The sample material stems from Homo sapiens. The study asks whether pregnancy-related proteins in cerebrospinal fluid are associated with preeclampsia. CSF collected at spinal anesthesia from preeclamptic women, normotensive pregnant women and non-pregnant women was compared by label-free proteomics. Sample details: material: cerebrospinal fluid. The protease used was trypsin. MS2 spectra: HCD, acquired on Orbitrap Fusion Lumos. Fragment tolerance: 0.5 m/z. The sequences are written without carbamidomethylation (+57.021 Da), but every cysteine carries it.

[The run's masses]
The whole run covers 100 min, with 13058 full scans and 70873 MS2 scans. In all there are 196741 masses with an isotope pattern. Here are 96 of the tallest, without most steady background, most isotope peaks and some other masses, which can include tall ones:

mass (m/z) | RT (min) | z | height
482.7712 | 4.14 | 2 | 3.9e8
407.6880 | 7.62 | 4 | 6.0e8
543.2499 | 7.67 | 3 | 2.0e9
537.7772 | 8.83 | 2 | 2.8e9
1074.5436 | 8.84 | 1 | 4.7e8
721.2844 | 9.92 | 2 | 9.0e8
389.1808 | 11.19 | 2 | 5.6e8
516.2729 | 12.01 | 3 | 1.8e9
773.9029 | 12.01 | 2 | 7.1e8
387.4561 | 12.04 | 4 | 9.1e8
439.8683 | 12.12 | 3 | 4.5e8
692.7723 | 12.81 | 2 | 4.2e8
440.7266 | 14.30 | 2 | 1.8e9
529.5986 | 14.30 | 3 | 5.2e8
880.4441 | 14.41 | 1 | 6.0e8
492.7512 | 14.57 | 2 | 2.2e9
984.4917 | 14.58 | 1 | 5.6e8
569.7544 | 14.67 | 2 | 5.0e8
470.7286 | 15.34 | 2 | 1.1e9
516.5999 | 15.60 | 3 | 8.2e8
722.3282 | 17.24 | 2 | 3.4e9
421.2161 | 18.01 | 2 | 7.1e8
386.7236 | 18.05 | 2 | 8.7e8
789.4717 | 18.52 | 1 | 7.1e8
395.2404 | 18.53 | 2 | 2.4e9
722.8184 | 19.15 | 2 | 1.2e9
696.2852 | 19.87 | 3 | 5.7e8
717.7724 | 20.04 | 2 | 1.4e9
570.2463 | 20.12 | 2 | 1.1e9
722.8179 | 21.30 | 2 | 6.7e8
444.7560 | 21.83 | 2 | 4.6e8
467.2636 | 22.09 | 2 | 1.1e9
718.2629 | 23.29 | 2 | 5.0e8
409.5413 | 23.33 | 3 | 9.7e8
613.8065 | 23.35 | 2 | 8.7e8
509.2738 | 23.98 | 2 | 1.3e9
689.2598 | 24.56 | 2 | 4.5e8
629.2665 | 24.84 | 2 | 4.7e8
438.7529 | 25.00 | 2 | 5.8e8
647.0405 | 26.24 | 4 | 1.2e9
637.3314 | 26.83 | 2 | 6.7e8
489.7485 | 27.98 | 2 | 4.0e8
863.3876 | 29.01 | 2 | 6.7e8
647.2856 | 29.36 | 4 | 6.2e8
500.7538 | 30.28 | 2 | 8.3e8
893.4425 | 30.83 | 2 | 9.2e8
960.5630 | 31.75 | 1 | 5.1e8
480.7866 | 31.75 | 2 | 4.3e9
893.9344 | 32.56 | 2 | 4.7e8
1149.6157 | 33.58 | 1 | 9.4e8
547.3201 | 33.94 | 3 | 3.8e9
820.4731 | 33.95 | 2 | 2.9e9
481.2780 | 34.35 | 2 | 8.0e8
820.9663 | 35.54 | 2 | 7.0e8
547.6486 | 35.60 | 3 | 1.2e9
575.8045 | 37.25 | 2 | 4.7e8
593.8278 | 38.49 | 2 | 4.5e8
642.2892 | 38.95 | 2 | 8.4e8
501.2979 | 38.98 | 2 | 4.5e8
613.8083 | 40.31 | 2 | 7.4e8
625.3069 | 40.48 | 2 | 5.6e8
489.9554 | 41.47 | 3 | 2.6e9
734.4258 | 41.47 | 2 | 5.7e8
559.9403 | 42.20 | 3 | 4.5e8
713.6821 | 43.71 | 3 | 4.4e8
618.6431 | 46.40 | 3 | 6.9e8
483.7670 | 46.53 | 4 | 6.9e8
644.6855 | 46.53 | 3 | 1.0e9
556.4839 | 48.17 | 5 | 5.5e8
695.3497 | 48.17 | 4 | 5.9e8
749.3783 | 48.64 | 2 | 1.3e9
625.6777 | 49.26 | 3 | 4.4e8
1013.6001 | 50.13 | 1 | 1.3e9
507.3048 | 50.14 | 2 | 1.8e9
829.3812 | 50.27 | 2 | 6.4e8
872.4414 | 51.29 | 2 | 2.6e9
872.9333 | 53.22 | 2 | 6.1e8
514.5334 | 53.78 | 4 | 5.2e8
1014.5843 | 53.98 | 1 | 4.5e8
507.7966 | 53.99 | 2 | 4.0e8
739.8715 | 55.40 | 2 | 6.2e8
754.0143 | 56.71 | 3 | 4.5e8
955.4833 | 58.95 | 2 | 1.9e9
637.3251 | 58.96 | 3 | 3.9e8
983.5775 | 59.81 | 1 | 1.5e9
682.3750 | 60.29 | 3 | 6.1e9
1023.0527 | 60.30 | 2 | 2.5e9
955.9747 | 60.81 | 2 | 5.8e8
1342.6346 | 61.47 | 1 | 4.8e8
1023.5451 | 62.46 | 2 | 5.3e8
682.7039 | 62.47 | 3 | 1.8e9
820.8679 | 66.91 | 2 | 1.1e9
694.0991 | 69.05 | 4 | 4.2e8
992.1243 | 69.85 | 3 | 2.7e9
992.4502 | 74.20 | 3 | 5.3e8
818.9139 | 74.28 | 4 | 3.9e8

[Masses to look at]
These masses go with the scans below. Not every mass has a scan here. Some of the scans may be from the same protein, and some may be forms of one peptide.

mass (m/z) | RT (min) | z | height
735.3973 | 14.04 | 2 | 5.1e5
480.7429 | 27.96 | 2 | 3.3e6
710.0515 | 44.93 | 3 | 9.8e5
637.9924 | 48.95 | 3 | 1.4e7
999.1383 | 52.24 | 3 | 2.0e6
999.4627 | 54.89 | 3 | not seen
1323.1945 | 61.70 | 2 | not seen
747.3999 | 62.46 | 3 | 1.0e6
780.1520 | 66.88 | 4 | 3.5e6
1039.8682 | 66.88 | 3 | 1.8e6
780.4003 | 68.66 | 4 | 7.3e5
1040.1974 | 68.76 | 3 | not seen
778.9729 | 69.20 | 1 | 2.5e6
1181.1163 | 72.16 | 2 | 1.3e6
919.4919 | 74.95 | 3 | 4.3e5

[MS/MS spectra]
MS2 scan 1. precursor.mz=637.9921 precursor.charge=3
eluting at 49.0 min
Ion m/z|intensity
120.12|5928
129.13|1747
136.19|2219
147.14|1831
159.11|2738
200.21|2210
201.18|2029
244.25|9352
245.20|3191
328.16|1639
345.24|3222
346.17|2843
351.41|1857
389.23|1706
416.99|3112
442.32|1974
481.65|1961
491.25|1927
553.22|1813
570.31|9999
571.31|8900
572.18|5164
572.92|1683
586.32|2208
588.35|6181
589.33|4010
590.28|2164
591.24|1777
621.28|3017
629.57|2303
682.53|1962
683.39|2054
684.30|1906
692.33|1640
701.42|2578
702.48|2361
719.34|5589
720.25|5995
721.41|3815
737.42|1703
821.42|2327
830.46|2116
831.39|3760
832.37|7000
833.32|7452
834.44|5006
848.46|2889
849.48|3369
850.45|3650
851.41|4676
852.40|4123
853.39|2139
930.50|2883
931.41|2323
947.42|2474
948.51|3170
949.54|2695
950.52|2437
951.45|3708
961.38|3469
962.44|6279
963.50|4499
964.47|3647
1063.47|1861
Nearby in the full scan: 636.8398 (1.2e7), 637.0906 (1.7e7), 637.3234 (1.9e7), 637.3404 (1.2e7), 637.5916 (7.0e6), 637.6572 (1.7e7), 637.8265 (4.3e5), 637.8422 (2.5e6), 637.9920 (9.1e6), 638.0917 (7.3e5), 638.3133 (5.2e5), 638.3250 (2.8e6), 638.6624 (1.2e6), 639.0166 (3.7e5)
Putative IDs:
  SDPAVHKVDLETMMPLK via the M+1 peak | moderate
Protein: Follistatin-related protein 4 (FSTL4, Q6MZW2), if the peptide is right
Annotated peaks: y1-H2O 129.13, y1 147.14, y8 2+ or y12 3+ 481.65, y15 3+ 570.31, y6 720.25, y7 849.48, y8 962.44, y8 isotope 963.50

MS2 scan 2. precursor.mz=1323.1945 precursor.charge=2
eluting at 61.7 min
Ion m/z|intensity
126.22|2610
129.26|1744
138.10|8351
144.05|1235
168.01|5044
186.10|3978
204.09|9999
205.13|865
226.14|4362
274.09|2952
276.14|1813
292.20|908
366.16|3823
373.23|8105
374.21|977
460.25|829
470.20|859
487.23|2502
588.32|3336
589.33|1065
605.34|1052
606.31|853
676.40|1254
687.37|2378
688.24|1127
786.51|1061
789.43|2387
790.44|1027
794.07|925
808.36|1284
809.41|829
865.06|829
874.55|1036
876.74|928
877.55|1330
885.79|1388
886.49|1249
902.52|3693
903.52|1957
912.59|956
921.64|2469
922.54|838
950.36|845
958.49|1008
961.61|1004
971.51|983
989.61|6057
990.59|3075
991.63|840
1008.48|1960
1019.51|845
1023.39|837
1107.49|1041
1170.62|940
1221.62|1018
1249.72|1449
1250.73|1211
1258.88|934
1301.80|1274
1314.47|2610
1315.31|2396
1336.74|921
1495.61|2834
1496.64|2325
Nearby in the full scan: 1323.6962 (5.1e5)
Putative IDs:
  RYTIAALLSPYSYSTTAVVTNPKE | very high
Protein: Transthyretin (TTR, P02766)
Annotated peaks: y2 276.14, a2 292.20, y3 373.23, y3 isotope 374.21, y4-NH3 470.20, y4 487.23, y5 588.32, y5 isotope 589.33, b5 605.34, b6 676.40, y6 687.37, y6 isotope 688.24, y7 786.51, b7 789.43, b7 isotope 790.44, b14 2+ 794.07, a8 874.55, b8 902.52, b8 isotope 903.52, y9 958.49, a9 961.61, b9-H2O 971.51, b9 989.61, b9 isotope 990.59, a11 1221.62, b11 1249.72, b11 isotope 1250.73, p-H2O 2+ 1314.47, b12 1336.74

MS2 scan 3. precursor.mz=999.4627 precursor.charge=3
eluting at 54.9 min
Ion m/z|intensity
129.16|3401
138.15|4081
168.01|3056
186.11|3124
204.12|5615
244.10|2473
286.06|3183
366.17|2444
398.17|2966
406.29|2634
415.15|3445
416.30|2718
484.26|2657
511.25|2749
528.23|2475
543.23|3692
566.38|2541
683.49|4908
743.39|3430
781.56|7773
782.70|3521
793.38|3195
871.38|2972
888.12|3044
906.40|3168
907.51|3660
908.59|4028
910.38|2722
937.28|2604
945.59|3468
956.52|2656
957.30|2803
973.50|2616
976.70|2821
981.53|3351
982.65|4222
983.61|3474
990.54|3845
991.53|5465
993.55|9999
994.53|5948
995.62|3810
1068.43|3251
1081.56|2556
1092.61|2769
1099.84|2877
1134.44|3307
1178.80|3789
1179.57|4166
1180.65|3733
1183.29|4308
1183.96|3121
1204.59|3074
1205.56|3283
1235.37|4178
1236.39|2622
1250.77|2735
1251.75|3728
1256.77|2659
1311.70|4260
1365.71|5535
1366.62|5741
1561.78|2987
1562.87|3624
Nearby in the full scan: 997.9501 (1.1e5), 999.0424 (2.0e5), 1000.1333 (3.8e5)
Putative IDs:
  NGNELSDFQ(deam)TNVDPVGESVSYSIHSTAK | moderate
  NGNELSDFQTN(deam)VDPVGESVSYSIHSTAK | very low
Protein: Tyrosine-protein phosphatase non-receptor type substrate 1 (SIRPA, P78324)
Annotated peaks, assuming the first: y1-H2O 129.16, b3 286.06, b4-NH3 398.17, y4 406.29, b4 415.15, b5-NH3 511.25, b5 528.23, y5 543.23, y13 2+ 683.49, y7 743.39, y15 2+ 781.56, y8 906.40, y18 2+ 945.59, y9 993.55, y9 isotope 994.53, y10 1092.61, y21 2+ 1134.44, y11 1179.57, y11 isotope 1180.65, y23 2+ 1235.37, y13 1365.71, y13 isotope 1366.62, y15 1561.78, y15 isotope 1562.87

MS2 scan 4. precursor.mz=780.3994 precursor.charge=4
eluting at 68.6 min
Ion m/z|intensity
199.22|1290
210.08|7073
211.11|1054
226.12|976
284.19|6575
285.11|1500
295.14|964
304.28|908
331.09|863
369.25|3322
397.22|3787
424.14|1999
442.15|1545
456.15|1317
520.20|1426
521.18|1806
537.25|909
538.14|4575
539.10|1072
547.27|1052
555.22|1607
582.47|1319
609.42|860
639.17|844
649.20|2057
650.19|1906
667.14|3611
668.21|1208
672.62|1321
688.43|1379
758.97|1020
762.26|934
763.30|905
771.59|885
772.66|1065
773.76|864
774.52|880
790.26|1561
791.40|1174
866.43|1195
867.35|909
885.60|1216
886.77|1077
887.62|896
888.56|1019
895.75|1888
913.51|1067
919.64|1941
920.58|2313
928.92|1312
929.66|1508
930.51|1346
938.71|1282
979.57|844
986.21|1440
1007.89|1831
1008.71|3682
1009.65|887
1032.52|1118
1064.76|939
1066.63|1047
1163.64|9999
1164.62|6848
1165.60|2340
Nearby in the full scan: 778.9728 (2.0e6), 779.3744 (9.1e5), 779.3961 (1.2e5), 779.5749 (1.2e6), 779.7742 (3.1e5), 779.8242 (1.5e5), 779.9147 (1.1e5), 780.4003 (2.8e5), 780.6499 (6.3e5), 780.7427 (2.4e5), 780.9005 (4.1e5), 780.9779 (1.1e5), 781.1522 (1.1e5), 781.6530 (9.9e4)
Putative IDs: no confident match

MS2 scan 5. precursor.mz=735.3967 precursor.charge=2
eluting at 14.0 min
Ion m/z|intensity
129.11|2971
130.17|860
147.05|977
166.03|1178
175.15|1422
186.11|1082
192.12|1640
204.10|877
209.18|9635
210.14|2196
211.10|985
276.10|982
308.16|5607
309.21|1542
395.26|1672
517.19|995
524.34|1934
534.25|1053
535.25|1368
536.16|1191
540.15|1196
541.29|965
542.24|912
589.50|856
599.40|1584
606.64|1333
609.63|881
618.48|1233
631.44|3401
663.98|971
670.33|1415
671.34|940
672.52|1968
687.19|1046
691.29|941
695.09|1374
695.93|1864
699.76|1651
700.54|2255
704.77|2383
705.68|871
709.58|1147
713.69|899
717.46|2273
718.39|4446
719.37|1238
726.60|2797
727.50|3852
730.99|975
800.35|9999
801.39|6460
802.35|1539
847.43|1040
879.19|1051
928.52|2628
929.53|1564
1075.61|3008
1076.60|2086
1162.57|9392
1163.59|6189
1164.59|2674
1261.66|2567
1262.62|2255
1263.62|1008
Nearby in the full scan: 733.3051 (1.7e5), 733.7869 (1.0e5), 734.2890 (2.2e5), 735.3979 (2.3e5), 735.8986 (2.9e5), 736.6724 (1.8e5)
Putative IDs:
  AHVSFKPTVAQQ(deam)R | low
  AHVSFKPTVAQ(deam)QR | very low
Protein: Inter-alpha-trypsin inhibitor heavy chain H2 (ITIH2, P19823)
Annotated peaks, assuming the first: y1 175.15, b2 209.18, b3 308.16, b4 395.26, b5-H2O 524.34, b5 542.24, y11 2+ 631.44, b6 670.33, p-H2O 2+ 726.60, y7 800.35, y7 isotope 801.39, y8 928.52, y8 isotope 929.53, y9 1075.61, y9 isotope 1076.60, y10 1162.57, y10 isotope 1163.59, y11 1261.66, y11 isotope 1262.62

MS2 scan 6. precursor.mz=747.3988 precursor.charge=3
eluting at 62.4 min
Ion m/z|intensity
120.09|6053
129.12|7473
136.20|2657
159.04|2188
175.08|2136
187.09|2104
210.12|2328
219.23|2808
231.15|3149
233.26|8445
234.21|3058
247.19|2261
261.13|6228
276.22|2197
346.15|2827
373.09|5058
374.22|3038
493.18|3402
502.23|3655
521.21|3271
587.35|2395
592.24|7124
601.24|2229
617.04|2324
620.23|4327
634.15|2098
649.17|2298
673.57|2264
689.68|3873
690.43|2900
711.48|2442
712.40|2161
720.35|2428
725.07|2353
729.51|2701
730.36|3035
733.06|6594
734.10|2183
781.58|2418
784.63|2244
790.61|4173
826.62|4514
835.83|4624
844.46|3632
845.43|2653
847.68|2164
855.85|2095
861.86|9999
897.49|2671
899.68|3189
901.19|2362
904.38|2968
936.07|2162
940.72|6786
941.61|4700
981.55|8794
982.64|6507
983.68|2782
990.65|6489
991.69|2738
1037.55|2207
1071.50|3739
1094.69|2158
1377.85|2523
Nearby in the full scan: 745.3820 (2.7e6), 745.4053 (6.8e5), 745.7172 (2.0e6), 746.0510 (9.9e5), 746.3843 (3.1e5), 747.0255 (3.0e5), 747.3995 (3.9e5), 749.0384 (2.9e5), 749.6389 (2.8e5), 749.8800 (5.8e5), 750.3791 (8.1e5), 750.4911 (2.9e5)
Putative IDs:
  FIVSAAADSPWLHVQEITVR via the M+1 peak | low
  FIVSAAADSPWLHVQ(deam)EITVR | very low
Protein: Follistatin-related protein 4 (FSTL4, Q6MZW2), if the peptide is right
Annotated peaks, assuming the first: Imm-F 120.09, Imm-W 159.04, y1 175.08, a2 233.26, b2 261.13, y11 2+ 689.68, y12 2+ 733.06, y13-H2O 2+ 781.58, y13 2+ 790.61, y7 844.46, y15 2+ 861.86, y17 2+ 940.72, y8 981.55, y8 isotope 982.64, y19-H2O 2+ 1037.55, y9 1094.69, y11 1377.85

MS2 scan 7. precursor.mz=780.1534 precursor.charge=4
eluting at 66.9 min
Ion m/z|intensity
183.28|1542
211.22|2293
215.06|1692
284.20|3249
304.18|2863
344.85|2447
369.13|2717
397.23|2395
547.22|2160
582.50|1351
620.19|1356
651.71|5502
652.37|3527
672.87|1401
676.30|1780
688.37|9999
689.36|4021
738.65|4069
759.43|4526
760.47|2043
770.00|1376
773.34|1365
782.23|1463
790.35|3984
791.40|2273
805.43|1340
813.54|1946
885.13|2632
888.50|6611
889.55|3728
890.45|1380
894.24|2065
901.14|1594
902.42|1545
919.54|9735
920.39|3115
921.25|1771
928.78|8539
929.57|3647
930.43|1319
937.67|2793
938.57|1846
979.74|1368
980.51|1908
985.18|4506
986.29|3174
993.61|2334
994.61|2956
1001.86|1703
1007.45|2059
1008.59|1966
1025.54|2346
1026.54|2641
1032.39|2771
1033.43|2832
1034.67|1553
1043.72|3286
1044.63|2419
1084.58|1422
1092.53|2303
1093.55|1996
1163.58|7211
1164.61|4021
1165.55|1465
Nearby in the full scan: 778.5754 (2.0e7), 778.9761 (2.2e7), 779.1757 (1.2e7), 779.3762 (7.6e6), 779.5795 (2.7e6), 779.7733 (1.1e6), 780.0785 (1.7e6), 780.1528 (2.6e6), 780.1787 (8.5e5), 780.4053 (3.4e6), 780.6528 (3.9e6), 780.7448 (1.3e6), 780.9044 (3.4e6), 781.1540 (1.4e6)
Putative IDs:
  SILQMSLDHHIVTPLTSLVIENEAGDER | high
Protein: Inter-alpha-trypsin inhibitor heavy chain H2 (ITIH2, P19823)
Annotated peaks: y2 304.18, y5 547.22, y6 676.30, b13 2+ 738.65, y7 790.35, y7 isotope 791.40, b16-H2O 2+ 885.13, b8 888.50, b8 isotope 889.55, b16 2+ 894.24, y8 919.54, y8 isotope 920.39, b17 2+ 937.67, b18-H2O 2+ 985.18, b9-H2O 1007.45, b9 1025.54, y9 1032.39, b19 2+ 1043.72

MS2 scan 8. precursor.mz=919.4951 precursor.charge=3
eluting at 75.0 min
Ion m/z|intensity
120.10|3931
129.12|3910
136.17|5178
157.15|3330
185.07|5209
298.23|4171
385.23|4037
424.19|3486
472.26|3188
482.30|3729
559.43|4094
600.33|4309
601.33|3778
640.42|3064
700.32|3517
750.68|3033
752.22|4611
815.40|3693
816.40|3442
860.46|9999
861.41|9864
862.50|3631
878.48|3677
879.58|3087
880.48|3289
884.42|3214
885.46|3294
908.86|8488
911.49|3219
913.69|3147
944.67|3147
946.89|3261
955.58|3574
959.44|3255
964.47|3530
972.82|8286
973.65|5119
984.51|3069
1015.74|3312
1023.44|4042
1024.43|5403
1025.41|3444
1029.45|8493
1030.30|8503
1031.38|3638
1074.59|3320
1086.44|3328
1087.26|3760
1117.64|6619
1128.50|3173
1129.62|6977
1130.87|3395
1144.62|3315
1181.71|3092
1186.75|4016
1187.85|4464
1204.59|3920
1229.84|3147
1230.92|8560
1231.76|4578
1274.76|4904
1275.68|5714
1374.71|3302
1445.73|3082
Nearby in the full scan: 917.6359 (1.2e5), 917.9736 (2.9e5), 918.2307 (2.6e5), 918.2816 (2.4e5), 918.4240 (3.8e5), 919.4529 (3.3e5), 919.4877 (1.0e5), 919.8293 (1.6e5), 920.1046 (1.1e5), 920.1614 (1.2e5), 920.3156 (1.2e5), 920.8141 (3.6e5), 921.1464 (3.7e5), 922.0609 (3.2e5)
Putative IDs: no confident match

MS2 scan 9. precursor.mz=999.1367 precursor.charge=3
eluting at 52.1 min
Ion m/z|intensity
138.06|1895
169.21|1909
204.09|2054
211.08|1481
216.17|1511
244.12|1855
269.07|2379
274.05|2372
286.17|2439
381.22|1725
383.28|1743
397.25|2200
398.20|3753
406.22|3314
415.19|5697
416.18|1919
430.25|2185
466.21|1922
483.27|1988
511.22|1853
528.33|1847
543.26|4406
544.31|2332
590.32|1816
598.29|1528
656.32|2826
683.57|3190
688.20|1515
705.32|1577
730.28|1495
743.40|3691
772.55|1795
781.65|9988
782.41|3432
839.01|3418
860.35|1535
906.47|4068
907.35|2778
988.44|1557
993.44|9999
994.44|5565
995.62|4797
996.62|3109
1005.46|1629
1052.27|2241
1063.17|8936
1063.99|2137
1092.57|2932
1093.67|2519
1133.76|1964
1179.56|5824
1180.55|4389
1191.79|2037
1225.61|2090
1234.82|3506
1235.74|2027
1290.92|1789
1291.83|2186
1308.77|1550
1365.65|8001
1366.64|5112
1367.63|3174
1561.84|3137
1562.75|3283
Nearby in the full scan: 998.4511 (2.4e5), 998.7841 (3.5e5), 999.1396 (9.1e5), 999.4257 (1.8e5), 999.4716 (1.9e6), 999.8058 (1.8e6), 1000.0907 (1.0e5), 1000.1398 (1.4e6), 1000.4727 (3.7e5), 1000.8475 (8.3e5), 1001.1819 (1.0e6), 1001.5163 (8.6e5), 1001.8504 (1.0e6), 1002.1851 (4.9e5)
Putative IDs:
  NGNELSDFQTNVDPVGESVSYSIHSTAK | very high
Protein: Tyrosine-protein phosphatase non-receptor type substrate 1 (SIRPA, P78324)
Annotated peaks: y4 2+ 204.09, b3-NH3 269.07, b3 286.17, y4 406.22, b4 415.19, b4 isotope 416.18, b5-NH3 511.22, b5 528.33, y5 543.26, y11 2+ 590.32, b6-NH3 598.29, y6 656.32, y13 2+ 683.57, b7 730.28, y7 743.40, y15-H2O 2+ 772.55, y15 2+ 781.65, y16 2+ 839.01, b8-NH3 860.35, y8 906.47, y8 isotope 907.35, b9-NH3 988.44, y9 993.44, y9 isotope 994.44, b9 1005.46, y10 1092.57, y10 isotope 1093.67, y21 2+ 1133.76, y11 1179.56, y11 isotope 1180.55, y23-H2O 2+ 1225.61, y23 2+ 1234.82, y24 2+ 1290.92, y12 1308.77, y13 1365.65, y13 isotope 1366.64, y15 1561.84, y15 isotope 1562.75

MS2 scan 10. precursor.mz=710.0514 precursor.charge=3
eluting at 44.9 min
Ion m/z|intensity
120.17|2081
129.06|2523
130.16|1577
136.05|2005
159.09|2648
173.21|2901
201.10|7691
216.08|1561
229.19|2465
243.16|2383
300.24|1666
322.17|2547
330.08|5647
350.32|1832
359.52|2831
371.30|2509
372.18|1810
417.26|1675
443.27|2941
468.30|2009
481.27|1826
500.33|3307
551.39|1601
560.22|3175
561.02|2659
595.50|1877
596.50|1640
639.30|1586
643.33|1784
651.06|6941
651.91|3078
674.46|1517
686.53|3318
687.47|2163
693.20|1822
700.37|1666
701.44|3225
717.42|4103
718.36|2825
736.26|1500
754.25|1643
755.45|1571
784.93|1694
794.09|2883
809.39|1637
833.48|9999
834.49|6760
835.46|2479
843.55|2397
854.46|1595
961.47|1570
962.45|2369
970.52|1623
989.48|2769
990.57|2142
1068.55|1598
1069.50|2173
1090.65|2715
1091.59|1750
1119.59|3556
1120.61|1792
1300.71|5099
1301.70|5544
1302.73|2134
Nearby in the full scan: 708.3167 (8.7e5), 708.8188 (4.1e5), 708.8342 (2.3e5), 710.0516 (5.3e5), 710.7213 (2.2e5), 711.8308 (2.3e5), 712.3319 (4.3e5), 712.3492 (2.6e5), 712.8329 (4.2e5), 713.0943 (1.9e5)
Putative IDs:
  AEELVNTAPLTGVPQ(deam)HVPVR | high
Protein: Transmembrane protein 132A (TMEM132A, Q24JP5)
Annotated peaks: b2 201.10, b3 330.08, y3 371.30, y7 2+ 417.26, b4 443.27, b6-NH3 or b13-H2O 2+ 639.30, y12 2+ 651.06, y13 2+ 686.53, y15-H2O 2+ 784.93, y15 2+ 794.09, y7 833.48, y7 isotope 834.49, y16 2+ 843.55, y9 989.48, y9 isotope 990.57, y10 1090.65, y10 isotope 1091.59, y12 1300.71

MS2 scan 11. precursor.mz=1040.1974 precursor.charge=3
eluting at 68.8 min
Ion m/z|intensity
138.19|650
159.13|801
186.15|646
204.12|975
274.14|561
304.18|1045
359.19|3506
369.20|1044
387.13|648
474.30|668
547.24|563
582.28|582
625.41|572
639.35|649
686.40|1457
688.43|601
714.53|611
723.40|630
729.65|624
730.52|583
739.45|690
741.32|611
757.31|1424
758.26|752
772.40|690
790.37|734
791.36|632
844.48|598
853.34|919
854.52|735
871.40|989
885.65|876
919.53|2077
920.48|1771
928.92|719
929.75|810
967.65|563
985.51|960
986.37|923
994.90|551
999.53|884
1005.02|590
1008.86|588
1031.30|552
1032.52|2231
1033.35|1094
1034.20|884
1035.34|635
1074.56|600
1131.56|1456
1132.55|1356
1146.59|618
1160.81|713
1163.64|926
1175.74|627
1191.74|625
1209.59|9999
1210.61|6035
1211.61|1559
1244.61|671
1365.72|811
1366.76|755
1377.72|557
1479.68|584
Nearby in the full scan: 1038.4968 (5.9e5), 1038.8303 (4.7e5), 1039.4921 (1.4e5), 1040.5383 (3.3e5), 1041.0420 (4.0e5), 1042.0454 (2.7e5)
Relative to scan 7, the neutral mass is about 0.99 Da heavier. Shared peaks include scan 7's y2, y5, y7, y8 and y9.
Putative IDs:
  SILQ(deam)MSLDHHIVTPLTSLVIENEAGDER | moderate
Protein: Inter-alpha-trypsin inhibitor heavy chain H2 (ITIH2, P19823), if the peptide is right
Annotated peaks: y5 2+ 274.14, y2 304.18, y5 547.24, b10 2+ 582.28, b12 2+ 688.43, y7-H2O 772.40, y7 790.37, b8-H2O 871.40, b16-H2O 2+ 885.65, y8 919.53, b18-H2O 2+ 985.51, y9 1032.52, y9 isotope 1033.35, y10 1131.56, b10-NH3 1146.59, b10 1163.64, y11 1244.61

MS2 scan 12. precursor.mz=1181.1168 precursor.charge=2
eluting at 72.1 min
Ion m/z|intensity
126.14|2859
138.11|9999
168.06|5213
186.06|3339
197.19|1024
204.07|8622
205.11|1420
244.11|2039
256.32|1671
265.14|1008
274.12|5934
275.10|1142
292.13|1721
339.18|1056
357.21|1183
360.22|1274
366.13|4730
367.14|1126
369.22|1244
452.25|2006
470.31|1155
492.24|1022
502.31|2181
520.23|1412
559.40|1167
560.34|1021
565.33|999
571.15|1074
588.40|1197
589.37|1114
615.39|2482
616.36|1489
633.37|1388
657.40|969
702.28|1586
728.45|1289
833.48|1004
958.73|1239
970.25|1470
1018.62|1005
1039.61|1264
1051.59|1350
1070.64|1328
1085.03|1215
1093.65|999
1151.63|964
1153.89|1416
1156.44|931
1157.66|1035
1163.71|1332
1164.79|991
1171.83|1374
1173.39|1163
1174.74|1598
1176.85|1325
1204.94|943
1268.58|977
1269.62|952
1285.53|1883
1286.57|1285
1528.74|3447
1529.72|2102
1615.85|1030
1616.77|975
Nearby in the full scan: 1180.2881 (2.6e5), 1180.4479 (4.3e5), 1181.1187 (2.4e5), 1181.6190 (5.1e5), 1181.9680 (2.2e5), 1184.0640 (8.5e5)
Putative IDs:
  YTIAALLSPYSYSTTAVVTN(deam)PK | moderate
Protein: Transthyretin (TTR, P02766), if the peptide is right
Annotated peaks: y2 244.11, b2 265.14, b3-H2O 360.22, a5 492.24, b5-H2O 502.31, b5 520.23, y5 559.40, b6-H2O 615.39, b6 633.37, b7-H2O 728.45, b8 833.48, y10 1018.62, b10 1093.65, y12 1268.58, y12 isotope 1269.62, y14 1528.74, y14 isotope 1529.72, y15 1615.85, y15 isotope 1616.77

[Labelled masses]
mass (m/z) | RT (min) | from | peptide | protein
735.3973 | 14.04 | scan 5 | AHVSFKPTVAQQ(deam)R (site uncertain) | ITIH2
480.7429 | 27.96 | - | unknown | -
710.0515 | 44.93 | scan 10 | AEELVNTAPLTGVPQ(deam)HVPVR | TMEM132A
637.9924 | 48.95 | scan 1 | SDPAVHKVDLETMMPLK via the M+1 peak (uncertain) | FSTL4, if the peptide is right
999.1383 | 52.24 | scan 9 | NGNELSDFQTNVDPVGESVSYSIHSTAK | SIRPA
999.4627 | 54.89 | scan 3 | NGNELSDFQ(deam)TNVDPVGESVSYSIHSTAK (site uncertain) | SIRPA
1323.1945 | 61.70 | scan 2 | RYTIAALLSPYSYSTTAVVTNPKE | TTR
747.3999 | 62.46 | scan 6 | FIVSAAADSPWLHVQEITVR via the M+1 peak (only a guess) | FSTL4, if the peptide is right
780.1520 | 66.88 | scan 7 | SILQMSLDHHIVTPLTSLVIENEAGDER | ITIH2
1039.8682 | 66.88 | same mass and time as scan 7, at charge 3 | SILQMSLDHHIVTPLTSLVIENEAGDER | ITIH2
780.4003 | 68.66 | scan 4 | unknown | -
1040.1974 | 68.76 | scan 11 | SILQ(deam)MSLDHHIVTPLTSLVIENEAGDER (uncertain) | ITIH2, if the peptide is right
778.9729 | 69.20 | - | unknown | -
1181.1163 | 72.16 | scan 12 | YTIAALLSPYSYSTTAVVTN(deam)PK (uncertain) | TTR, if the peptide is right
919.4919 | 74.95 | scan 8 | unknown | -

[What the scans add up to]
- Scans 5 and 7: 2 peptides of Inter-alpha-trypsin inhibitor heavy chain H2 (ITIH2, P19823). These scans cover residues 247-259 and 611-638 of its 946 residues. Scan 11 may belong here too.